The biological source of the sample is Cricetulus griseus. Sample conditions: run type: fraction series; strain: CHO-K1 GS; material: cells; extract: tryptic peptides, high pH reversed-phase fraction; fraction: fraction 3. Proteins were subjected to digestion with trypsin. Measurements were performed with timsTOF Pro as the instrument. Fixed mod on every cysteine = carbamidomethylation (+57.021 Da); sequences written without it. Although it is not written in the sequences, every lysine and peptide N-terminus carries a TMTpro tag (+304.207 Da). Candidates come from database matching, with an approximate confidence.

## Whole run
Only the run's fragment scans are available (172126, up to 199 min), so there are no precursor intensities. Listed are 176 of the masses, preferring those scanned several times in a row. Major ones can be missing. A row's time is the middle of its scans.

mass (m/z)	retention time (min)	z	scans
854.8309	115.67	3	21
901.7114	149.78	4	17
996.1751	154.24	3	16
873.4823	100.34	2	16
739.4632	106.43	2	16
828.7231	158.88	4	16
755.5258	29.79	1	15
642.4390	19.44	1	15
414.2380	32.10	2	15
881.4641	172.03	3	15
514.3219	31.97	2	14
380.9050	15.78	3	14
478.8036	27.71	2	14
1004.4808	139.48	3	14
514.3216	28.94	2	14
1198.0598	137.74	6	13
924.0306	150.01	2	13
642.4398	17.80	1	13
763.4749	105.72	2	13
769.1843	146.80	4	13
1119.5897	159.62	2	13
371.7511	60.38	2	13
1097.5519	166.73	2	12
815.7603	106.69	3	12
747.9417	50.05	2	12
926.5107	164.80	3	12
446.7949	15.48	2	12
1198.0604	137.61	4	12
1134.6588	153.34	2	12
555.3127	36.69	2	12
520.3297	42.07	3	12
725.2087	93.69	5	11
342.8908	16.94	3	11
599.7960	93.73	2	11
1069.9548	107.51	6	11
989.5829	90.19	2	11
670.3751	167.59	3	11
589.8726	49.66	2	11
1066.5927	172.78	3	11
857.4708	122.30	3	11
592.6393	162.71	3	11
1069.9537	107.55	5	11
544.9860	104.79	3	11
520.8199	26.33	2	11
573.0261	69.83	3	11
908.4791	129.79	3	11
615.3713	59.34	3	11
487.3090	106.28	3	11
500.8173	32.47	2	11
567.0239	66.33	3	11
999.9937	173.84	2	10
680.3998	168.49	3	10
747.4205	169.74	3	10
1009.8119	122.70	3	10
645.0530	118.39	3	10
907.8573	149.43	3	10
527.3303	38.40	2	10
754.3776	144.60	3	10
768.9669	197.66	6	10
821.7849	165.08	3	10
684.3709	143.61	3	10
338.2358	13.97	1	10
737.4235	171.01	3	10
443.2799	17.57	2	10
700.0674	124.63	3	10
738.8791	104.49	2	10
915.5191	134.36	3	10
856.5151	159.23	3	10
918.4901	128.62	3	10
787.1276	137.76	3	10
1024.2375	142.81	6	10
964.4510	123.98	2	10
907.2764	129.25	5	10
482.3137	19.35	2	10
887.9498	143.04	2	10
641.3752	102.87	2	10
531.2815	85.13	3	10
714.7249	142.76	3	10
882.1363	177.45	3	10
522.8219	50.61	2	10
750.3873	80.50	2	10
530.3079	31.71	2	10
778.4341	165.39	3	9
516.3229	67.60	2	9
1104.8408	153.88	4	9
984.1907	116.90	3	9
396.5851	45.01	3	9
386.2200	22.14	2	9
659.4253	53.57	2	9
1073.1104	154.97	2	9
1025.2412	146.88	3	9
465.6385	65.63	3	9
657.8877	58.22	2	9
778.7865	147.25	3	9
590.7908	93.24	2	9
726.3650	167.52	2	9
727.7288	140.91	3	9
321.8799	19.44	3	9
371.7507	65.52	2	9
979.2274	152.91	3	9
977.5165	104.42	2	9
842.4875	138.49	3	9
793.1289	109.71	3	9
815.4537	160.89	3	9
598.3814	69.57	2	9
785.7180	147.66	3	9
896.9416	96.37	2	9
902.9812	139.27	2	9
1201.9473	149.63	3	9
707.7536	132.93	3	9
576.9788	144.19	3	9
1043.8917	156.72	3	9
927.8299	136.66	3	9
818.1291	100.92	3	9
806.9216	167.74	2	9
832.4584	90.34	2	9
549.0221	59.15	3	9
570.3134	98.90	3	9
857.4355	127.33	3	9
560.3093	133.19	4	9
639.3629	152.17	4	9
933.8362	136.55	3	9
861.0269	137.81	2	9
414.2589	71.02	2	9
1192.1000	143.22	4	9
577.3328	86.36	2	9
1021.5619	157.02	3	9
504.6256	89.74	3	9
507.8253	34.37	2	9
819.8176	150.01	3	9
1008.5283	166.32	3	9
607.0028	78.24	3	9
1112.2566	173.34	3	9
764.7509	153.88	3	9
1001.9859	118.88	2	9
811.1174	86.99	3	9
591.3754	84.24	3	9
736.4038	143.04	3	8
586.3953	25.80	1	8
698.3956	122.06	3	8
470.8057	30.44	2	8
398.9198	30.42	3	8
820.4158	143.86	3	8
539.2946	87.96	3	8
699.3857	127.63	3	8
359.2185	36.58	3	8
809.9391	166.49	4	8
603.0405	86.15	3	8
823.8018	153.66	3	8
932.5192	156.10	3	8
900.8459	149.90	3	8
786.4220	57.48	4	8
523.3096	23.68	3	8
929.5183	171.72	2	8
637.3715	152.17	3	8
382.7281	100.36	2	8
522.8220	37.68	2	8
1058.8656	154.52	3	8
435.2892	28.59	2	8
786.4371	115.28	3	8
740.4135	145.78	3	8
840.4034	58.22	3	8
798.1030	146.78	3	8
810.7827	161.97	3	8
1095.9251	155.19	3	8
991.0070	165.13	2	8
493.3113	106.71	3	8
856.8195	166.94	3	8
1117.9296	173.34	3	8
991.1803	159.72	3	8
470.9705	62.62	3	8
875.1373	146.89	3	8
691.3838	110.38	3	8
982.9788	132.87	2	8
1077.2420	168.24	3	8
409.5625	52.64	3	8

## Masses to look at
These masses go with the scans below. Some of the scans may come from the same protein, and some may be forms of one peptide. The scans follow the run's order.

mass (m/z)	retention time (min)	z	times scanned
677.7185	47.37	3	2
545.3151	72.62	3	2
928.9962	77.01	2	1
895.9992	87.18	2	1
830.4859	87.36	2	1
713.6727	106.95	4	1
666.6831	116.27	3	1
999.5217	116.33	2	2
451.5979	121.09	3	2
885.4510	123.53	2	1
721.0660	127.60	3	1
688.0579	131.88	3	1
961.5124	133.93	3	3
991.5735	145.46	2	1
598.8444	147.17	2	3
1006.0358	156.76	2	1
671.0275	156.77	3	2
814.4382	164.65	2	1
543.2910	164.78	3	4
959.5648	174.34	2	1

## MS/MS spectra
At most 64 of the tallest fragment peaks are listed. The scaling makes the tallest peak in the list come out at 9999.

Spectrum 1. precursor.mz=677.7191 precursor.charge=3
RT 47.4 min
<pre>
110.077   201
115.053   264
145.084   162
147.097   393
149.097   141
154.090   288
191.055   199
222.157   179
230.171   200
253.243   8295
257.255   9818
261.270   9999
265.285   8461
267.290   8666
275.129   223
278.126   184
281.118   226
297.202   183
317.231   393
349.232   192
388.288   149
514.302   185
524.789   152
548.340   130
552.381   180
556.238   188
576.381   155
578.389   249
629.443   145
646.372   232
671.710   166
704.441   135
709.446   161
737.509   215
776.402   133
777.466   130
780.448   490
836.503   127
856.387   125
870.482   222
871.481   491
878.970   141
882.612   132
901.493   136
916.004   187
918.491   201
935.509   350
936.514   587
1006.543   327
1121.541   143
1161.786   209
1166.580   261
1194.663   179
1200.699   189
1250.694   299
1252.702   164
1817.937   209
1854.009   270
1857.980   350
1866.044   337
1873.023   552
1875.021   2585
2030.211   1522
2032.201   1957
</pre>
What it could be:
1. KQCPEGGNTK [uncertain]
From: Gag polyprotein (gag, A0A7T1TE35), if the peptide is right
Marked peaks: precursor-18^3 at 671.710 | b1 at 737.509 | y5 at 780.448 | y7 at 1006.543 | y8 at 1166.580

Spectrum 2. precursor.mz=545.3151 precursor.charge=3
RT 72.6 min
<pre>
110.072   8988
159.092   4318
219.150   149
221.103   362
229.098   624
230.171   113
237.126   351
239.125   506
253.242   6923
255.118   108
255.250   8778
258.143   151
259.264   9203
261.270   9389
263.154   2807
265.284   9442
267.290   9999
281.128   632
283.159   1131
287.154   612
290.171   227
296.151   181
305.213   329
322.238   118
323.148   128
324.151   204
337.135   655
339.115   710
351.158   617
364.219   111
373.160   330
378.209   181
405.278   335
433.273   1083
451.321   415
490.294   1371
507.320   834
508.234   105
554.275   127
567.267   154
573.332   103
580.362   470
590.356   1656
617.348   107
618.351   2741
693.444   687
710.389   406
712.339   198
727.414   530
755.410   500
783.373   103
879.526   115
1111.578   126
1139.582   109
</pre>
What it could be:
1. QGQHWLEK [secure]
From: Signal peptidase complex catalytic subunit SEC11 (H671_3g8646, A0A061IBG6)
Marked peaks: immonium H at 110.072 | immonium W at 159.092 | cleaved tag at 305.213 | internal GQH at 323.148 | b4^2 at 378.209 | a1 at 405.278 | b1 at 433.273 | y1 at 451.321 | b2 at 490.294 | y2 at 580.362 | a3 at 590.356 | b3 at 618.351 | y3 at 693.444 | a4 at 727.414 | b4 at 755.410 | y4 at 879.526

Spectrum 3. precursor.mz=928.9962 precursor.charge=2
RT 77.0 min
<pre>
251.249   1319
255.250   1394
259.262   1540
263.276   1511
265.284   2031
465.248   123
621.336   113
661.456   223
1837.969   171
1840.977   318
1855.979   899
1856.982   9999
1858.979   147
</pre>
What it could be:
1. CGVCNEATPIK [probable]
From: Phosphatidylinositol-4,5-bisphosphate 4-phosphatase (Pip4p1, A0A8C2QKD5)
Marked peaks: b1 at 465.248 | b3 at 621.336 | y3 at 661.456 | precursor at 1856.982

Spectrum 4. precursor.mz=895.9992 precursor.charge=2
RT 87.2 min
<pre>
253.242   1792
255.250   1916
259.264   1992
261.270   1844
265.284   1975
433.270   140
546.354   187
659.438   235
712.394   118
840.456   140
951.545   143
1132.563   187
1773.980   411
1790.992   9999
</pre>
What it could be:
1. QLIYEQCTK [probable]
From: Gag polyprotein (gag, A0A7T1TE35)
Marked peaks: b1 at 433.270 | b2 at 546.354 | b3 at 659.438 | y3 at 712.394 | y4 at 840.456 | b5 at 951.545 | y6 at 1132.563 | precursor at 1790.992

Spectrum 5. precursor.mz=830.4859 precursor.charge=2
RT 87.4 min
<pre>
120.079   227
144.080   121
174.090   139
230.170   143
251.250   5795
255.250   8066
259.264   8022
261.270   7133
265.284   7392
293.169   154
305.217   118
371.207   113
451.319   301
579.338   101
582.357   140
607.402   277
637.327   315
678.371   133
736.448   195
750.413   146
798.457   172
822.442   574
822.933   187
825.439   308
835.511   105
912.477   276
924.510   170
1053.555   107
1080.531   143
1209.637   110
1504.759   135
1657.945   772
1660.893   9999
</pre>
What it could be:
1. QSSAFVEGVK [probable]
From: tRNA pseudouridine(38/39) synthase (Pus3, A0A3L7HUD5)
Marked peaks: immonium F at 120.079 | y1 at 451.319 | a3 at 579.338 | y3 at 607.402 | b4 at 678.371 | y4 at 736.448 | b5 at 825.439 | y5 at 835.511 | b6 at 924.510 | b7 at 1053.555 | b9 at 1209.637
Likely interfering peptide: SNMLSNEMK [z=2] - y2 at 582.357 | b3 at 637.327 | b4 at 750.413 | y5 at 912.477 | b7 at 1080.531

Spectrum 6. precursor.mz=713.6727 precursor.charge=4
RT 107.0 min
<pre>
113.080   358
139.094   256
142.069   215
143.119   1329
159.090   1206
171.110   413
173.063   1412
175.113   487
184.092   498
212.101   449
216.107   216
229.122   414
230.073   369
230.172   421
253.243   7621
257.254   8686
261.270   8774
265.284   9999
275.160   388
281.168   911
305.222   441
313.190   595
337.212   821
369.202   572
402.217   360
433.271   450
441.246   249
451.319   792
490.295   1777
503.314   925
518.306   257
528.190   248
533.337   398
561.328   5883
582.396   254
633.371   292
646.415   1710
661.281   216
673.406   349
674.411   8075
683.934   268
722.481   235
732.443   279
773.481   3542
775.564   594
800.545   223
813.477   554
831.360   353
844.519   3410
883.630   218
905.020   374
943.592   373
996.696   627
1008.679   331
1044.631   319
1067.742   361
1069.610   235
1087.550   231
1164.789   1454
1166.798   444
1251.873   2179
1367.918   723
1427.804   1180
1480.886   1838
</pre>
What it could be: not identified

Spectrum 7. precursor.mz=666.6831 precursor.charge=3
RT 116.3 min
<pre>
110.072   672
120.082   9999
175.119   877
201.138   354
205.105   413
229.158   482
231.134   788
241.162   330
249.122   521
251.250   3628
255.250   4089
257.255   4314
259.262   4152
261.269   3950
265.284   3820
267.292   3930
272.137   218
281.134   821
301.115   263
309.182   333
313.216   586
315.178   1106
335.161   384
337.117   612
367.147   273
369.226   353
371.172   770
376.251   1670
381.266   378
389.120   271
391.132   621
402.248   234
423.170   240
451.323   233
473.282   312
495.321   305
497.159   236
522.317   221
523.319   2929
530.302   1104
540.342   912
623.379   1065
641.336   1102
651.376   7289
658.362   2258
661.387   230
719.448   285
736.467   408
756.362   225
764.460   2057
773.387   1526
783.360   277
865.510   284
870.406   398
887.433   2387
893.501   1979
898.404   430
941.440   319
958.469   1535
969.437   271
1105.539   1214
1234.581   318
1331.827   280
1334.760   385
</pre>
What it could be:
1. AFQIEFANDQGAINR [secure]
From: Gag polyprotein (gag, A0A7T1TE35)
Marked peaks: immonium F at 120.082 | y1 at 175.119 | y2-17 at 272.137 | internal AND at 301.115 | b1 at 376.251 | y3 at 402.248 | y4 at 473.282 | a2 at 495.321 | b2 at 523.319 | y5 at 530.302 | a3 at 623.379 | y6-17 at 641.336 | b3 at 651.376 | y6 at 658.362 | a4 at 736.467 | y7-17 at 756.362 | b4 at 764.460 | y7 at 773.387 | a5 at 865.510 | y8-17 at 870.406 | y8 at 887.433 | b5 at 893.501 | y9-17 at 941.440 | y9 at 958.469 | y10 at 1105.539 | y11 at 1234.581

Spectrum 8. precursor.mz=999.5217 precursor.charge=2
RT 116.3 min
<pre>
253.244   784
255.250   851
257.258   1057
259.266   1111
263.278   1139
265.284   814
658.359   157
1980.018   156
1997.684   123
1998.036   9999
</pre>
What it could be:
1. AFQIEFANDQGAINR [uncertain]
From: Gag polyprotein (gag, A0A7T1TE35), if the peptide is right
Marked peaks: y6 at 658.359 | precursor at 1998.036

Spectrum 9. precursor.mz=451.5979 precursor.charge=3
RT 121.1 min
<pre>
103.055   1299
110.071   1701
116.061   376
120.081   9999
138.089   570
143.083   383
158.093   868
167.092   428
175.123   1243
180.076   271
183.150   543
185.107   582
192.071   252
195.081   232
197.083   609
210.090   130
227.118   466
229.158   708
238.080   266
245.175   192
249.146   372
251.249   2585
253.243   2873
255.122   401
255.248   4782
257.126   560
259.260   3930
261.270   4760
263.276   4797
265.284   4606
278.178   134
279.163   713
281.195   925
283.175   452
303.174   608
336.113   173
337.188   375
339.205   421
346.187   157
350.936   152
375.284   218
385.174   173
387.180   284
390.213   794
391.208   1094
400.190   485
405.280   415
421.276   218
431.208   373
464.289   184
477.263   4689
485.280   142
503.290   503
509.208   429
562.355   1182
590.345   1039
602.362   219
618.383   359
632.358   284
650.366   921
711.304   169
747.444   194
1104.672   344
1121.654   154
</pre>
What it could be:
1. GDLLFLTNR [secure]
From: Signal peptidase complex catalytic subunit SEC11 (H671_3g8646, A0A061IBG6)
Marked peaks: immonium F at 120.081 | y1-17 at 158.093 | y3 at 390.213 | b2 at 477.263 | y4-18 at 485.280 | y4 at 503.290 | a3 at 562.355 | b3 at 590.345 | y5-18 at 632.358 | y5 at 650.366

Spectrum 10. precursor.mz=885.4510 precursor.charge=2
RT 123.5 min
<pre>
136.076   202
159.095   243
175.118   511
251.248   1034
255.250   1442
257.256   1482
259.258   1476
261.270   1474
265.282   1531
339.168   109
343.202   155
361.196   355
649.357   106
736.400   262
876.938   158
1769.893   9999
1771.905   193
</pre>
What it could be:
1. ACLSPGQYLDWR [probable]
From: Gag polyprotein (gag, A0A7T1TE35)
Marked peaks: immonium Y at 136.076 | y1 at 175.118 | y2 at 361.196 | b3 at 649.357 | b4 at 736.400 | precursor-17^2 at 876.938 | precursor at 1769.893

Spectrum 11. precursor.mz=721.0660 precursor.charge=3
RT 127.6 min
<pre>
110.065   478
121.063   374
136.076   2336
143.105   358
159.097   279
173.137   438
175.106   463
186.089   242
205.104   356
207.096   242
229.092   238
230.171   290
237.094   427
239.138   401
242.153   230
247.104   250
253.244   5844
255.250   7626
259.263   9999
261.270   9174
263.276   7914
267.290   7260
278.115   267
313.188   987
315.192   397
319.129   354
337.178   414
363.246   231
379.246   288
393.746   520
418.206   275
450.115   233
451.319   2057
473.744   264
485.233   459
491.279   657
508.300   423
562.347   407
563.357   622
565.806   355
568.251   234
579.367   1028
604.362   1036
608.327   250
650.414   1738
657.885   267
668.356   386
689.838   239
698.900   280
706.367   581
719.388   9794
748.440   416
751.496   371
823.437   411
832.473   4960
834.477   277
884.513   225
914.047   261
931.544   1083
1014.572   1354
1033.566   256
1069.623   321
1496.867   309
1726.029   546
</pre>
What it could be:
1. ADLDIVTMNYAAQK [secure]
From: tRNA pseudouridine(38/39) synthase (Pus3, A0A3L7HUD5)
Marked peaks: immonium Y at 136.076 | y1 at 451.319 | b2 at 491.279 | y2-17 at 562.347 | b3 at 604.362 | y3 at 650.414 | b4 at 719.388 | b5 at 832.473 | y5 at 884.513 | b6 at 931.544 | b7-18 at 1014.572

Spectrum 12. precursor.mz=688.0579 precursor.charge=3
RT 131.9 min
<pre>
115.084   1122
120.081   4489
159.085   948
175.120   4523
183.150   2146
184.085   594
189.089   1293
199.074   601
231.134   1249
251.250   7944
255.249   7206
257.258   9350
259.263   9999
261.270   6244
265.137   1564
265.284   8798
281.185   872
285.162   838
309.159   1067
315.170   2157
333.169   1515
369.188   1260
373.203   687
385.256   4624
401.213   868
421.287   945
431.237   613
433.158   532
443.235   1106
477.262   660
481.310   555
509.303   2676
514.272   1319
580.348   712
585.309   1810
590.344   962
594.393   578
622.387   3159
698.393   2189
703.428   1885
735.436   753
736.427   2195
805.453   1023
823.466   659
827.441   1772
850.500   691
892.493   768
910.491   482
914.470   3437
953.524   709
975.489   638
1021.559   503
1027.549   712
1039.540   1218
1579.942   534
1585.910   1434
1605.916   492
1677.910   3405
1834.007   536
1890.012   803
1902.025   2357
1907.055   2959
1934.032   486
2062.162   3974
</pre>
What it could be:
1. GDLLFLTNRVEDPIR [secure]
From: Signal peptidase complex catalytic subunit SEC11 (H671_3g8646, A0A061IBG6)
Marked peaks: immonium F at 120.081 | y1 at 175.120 | y5^2 at 315.170 | y3 at 385.256 | b2 at 477.262 | b3 at 590.344 | b4 at 703.428 | b5 at 850.500 | y13 at 1585.910 | b12 at 1677.910 | precursor at 2062.162

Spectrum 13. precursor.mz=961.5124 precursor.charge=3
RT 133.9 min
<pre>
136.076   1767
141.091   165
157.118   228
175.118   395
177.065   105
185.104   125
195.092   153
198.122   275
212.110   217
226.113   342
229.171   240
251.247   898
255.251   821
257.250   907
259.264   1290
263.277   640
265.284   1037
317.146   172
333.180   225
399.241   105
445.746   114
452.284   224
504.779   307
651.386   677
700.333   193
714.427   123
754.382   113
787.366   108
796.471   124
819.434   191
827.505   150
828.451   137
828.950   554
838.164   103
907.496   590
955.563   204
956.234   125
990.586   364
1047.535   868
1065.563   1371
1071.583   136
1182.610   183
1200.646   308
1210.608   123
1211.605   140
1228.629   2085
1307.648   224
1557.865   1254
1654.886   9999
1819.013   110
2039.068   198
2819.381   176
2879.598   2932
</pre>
What it could be:
1. FAQQQTGYPPQVYDQINQIAIR [probable]
From: Gag polyprotein (gag, A0A7T1TE35)
Marked peaks: immonium Y at 136.076 | y1 at 175.118 | b1 at 452.284 | b3 at 651.386 | internal PPQVYD at 700.333 | y6 at 714.427 | y14-17^2 at 819.434 | y7 at 827.505 | b5 at 907.496 | y8 at 955.563 | b7-18 at 1047.535 | b7 at 1065.563 | b8-18 at 1210.608 | b8-17 at 1211.605 | b8 at 1228.629 | b9-18 at 1307.648 | y13 at 1557.865 | y14 at 1654.886

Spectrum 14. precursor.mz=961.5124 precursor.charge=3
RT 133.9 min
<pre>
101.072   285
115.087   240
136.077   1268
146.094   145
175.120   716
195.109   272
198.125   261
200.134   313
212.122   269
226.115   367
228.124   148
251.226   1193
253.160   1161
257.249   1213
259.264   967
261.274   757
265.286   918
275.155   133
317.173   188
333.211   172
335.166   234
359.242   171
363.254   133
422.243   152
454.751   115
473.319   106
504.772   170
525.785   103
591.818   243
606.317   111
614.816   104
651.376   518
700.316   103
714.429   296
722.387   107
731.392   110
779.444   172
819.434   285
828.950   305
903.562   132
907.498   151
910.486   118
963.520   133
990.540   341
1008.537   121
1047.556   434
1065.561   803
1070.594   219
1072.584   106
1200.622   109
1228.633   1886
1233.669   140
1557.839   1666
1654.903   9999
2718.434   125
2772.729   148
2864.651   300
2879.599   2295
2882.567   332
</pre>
The same precursor as scan 13 and at about the same time. Recurring here: scan 13's b3, b5, b7, b8, y1, y6, y13 and y14.
What it could be:
1. FAQQQTGYPPQVYDQINQIAIR [secure]
From: Gag polyprotein (gag, A0A7T1TE35)
Marked peaks: immonium Q at 101.072 | immonium Y at 136.077 | y1 at 175.120 | y3 at 359.242 | internal PPQV at 422.243 | b3 at 651.376 | y6 at 714.429 | y12-17^2 at 722.387 | b4 at 779.444 | y14-17^2 at 819.434 | b5 at 907.498 | b6-18 at 990.540 | b6 at 1008.537 | b7-18 at 1047.556 | b7 at 1065.561 | y9 at 1070.594 | b8 at 1228.633 | y10 at 1233.669 | y13 at 1557.839 | y14 at 1654.903

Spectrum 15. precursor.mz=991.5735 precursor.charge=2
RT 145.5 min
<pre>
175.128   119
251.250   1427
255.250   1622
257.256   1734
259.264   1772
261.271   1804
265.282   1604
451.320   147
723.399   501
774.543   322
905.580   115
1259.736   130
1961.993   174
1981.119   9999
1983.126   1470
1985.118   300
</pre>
What it could be:
1. VFGDPDAAMPLIK [probable]
From: Gag polyprotein (gag, A0A7T1TE35)
Marked peaks: y1 at 451.320 | b4 at 723.399 | y4 at 774.543 | y5 at 905.580 | y9 at 1259.736

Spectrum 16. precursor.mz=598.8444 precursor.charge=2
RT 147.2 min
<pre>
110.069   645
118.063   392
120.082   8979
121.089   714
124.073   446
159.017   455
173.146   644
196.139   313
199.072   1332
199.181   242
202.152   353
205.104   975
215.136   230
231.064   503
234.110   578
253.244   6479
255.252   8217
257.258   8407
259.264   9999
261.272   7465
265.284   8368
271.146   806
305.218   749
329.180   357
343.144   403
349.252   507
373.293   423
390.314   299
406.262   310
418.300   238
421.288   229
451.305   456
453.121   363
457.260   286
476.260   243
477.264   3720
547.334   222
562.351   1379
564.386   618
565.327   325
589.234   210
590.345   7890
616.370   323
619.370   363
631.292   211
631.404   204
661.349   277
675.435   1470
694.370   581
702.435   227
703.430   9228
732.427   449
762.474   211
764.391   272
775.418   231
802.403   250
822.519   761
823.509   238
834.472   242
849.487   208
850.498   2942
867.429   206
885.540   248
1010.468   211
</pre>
Compared with scan 9, the neutral mass is about 156.10 Da lighter. The peaks in common include that scan's b2 and b3. Moved by the same mass: that scan's y3 to 234.110 (y2 here).
What it could be:
1. GDLLFLTN [probable]
From: Signal peptidase complex catalytic subunit SEC11 (H671_3g8646, A0A061IBG6)
Marked peaks: immonium F at 120.082 | y2 at 234.110 | y3-18 at 329.180 | b2 at 477.264 | a3 at 562.351 | b3 at 590.345 | a4 at 675.435 | b4 at 703.430 | b5 at 850.498

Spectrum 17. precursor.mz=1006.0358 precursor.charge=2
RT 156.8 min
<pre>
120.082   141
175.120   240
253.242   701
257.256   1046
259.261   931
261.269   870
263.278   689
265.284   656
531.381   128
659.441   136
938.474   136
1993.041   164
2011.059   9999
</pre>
What it could be:
1. ILQGPMEPFSDFVAR [probable]
From: Gag polyprotein (gag, A0A7T1TE35)
Marked peaks: immonium F at 120.082 | y1 at 175.120 | b2 at 531.381 | b3 at 659.441 | y8 at 938.474 | precursor at 2011.059

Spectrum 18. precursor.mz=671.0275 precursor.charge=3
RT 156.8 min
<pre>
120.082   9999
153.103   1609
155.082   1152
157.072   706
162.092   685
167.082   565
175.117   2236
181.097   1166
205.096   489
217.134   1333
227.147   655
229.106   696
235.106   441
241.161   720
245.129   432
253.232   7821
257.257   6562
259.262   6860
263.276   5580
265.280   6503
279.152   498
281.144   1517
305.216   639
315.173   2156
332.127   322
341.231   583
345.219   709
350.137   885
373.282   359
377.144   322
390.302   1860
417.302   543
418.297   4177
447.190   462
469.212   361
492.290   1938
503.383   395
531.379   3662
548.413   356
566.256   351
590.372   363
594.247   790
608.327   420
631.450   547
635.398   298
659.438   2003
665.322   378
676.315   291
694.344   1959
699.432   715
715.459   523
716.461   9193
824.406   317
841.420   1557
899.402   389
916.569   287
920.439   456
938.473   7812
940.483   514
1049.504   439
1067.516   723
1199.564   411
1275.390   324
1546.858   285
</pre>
Same neutral mass as scan 17, at another charge and at about the same time. Recurring here: that scan's b2, b3, y1 and y8.
What it could be:
1. ILQGPMEPFSDFVAR [probable]
From: Gag polyprotein (gag, A0A7T1TE35)
Marked peaks: immonium F at 120.082 | internal GP at 155.082 | y1 at 175.117 | internal PF-28 at 217.134 | internal FS at 235.106 | internal PF at 245.129 | y3 at 345.219 | a1 at 390.302 | b1 at 418.297 | y4 at 492.290 | a2 at 503.383 | b2 at 531.379 | a3 at 631.450 | b3 at 659.438 | y6 at 694.344 | b4-17 at 699.432 | b4 at 716.461 | y7-17 at 824.406 | y7 at 841.420 | y8 at 938.473 | y9-18 at 1049.504 | y9 at 1067.516

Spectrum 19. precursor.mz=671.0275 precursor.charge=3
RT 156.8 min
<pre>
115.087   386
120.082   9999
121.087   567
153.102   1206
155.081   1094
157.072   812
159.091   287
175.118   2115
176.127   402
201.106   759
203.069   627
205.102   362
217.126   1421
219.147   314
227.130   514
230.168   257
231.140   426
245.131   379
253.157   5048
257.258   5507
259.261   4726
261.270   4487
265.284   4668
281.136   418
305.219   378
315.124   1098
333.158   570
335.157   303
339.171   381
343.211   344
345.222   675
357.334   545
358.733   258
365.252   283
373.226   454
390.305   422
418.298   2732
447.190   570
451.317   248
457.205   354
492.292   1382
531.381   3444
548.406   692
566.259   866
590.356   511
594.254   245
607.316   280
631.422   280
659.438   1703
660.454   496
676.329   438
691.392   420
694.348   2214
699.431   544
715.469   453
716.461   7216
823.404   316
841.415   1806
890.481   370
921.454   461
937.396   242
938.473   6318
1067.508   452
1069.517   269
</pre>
The same precursor as scan 18 and at about the same time. Recurring here: that scan's b4, y1, y3, y4, y6, y7, y8 and y9.
What it could be:
1. ILQGPMEPFSDFVAR [probable]
From: Gag polyprotein (gag, A0A7T1TE35)
Marked peaks: immonium F at 120.082 | immonium F isotope at 121.087 | internal GP at 155.081 | y1 at 175.118 | y3 at 345.222 | a1 at 390.305 | b1 at 418.298 | y4 at 492.292 | b2 at 531.381 | internal PFSDF at 594.254 | y5 at 607.316 | b3 at 659.438 | y6-18 at 676.329 | y6 at 694.348 | b4-17 at 699.431 | b4 at 716.461 | y7-18 at 823.404 | y7 at 841.415 | y8-17 at 921.454 | y8 at 938.473 | y9 at 1067.508

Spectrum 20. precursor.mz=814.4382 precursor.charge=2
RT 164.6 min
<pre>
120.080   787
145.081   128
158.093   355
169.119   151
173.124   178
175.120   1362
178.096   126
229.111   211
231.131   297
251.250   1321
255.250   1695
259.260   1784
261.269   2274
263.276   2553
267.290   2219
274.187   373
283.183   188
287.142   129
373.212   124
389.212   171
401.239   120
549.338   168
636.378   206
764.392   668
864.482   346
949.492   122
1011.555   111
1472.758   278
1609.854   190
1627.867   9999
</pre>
What it could be:
1. MLSLDFLDDVR [secure]
From: Signal peptidase complex catalytic subunit SEC11 (H671_3g8646, A0A061IBG6)
Marked peaks: immonium F at 120.080 | y1-17 at 158.093 | y1 at 175.120 | y2 at 274.187 | y3 at 389.212 | b2 at 549.338 | b3 at 636.378 | y6 at 764.392 | b5 at 864.482 | b6 at 1011.555 | precursor at 1627.867

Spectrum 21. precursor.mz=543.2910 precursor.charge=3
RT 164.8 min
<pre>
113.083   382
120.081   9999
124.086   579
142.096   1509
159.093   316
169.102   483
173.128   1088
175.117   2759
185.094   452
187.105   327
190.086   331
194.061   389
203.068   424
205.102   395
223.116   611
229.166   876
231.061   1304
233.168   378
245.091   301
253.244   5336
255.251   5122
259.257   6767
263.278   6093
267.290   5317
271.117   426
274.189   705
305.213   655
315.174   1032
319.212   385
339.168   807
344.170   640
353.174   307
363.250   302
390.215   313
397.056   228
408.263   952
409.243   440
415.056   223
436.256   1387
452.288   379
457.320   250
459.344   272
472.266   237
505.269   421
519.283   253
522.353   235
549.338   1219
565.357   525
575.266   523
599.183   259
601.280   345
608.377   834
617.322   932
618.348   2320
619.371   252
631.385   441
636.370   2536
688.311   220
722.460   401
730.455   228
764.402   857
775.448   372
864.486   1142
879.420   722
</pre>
The same neutral mass as scan 20, in a different charge state and at about the same time. Recurring here: that scan's b2, b3, b5, y1, y2 and y6.
What it could be:
1. MLSLDFLDDVR [secure]
From: Signal peptidase complex catalytic subunit SEC11 (H671_3g8646, A0A061IBG6)
Marked peaks: immonium F at 120.081 | y1 at 175.117 | y2 at 274.189 | cleaved tag at 305.213 | a1 at 408.263 | b1 at 436.256 | b2 at 549.338 | a3 at 608.377 | y5 at 617.322 | b3 at 636.370 | y6 at 764.402 | b5 at 864.486 | y7 at 879.420

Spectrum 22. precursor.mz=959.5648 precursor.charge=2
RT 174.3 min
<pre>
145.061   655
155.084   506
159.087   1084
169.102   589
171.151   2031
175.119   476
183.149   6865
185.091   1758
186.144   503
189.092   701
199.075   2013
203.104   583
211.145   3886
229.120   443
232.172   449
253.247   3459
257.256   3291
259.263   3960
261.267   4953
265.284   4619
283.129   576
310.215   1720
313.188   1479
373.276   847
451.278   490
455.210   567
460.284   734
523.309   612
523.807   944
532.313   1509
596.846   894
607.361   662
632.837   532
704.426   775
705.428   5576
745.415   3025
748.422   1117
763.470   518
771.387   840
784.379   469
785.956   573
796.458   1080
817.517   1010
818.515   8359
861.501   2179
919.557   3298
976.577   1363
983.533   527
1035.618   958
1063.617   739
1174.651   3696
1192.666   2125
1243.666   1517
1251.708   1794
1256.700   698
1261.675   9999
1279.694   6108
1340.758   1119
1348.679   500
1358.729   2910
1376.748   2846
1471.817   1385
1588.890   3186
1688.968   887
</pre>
What it could be:
1. GLMVITGSESPIVVVL [secure]
From: Signal peptidase complex catalytic subunit SEC11 (H671_3g8646, A0A061IBG6)
Marked peaks: internal GS at 145.061 | internal PI-28 at 183.149 | internal SP at 185.091 | internal PI at 211.145 | internal PIV at 310.215 | b4 at 705.428 | b5 at 818.515 | b6 at 919.557 | b7 at 976.577 | a8 at 1035.618 | b8 at 1063.617 | b9-18 at 1174.651 | b9 at 1192.666 | b10-18 at 1261.675 | b10 at 1279.694 | b11-18 at 1358.729 | b11 at 1376.748 | b12-18 at 1471.817 | b13 at 1588.890

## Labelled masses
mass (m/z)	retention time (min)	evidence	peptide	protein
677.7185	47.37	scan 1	KQCPEGGNTK (uncertain)	gag, if the peptide is right
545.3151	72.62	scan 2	QGQHWLEK	Signal peptidase complex catalytic subunit SEC11 (A0A061IBG6)
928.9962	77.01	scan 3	CGVCNEATPIK	Pip4p1
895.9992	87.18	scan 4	QLIYEQCTK	gag
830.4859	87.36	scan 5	QSSAFVEGVK	Pus3
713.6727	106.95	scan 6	unassigned	-
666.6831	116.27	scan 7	AFQIEFANDQGAINR	gag
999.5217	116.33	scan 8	AFQIEFANDQGAINR (uncertain)	gag, if the peptide is right
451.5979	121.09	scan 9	GDLLFLTNR	Signal peptidase complex catalytic subunit SEC11 (A0A061IBG6)
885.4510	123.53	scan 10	ACLSPGQYLDWR	gag
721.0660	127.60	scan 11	ADLDIVTMNYAAQK	Pus3
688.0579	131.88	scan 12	GDLLFLTNRVEDPIR	Signal peptidase complex catalytic subunit SEC11 (A0A061IBG6)
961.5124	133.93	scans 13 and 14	FAQQQTGYPPQVYDQINQIAIR	gag
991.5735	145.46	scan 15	VFGDPDAAMPLIK	gag
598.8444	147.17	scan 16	GDLLFLTN	Signal peptidase complex catalytic subunit SEC11 (A0A061IBG6)
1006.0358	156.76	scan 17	ILQGPMEPFSDFVAR	gag
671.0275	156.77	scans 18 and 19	ILQGPMEPFSDFVAR	gag
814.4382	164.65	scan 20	MLSLDFLDDVR	Signal peptidase complex catalytic subunit SEC11 (A0A061IBG6)
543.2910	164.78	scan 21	MLSLDFLDDVR	Signal peptidase complex catalytic subunit SEC11 (A0A061IBG6)
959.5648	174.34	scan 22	GLMVITGSESPIVVVL	Signal peptidase complex catalytic subunit SEC11 (A0A061IBG6)

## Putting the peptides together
- Scans 2, 9, 12, 16, 20, 21 and 22: 6 peptides of Signal peptidase complex catalytic subunit SEC11 (H671_3g8646, A0A061IBG6). These scans cover residues 1-11, 38-53, 64-78 and 128-135 of its 223 residues.
- Scans 4, 7, 10, 13, 14, 15, 17, 18 and 19: 6 peptides of Gag polyprotein (gag, A0A7T1TE35). These scans cover residues 295-321, 339-360, 378-392 and 400-421 of its 596 residues. Scans 1 and 8 may belong here too.
- Scans 5 and 11: 2 peptides of tRNA pseudouridine(38/39) synthase (Pus3, A0A3L7HUD5). These scans cover residues 201-214 and 397-406 of its 480 residues.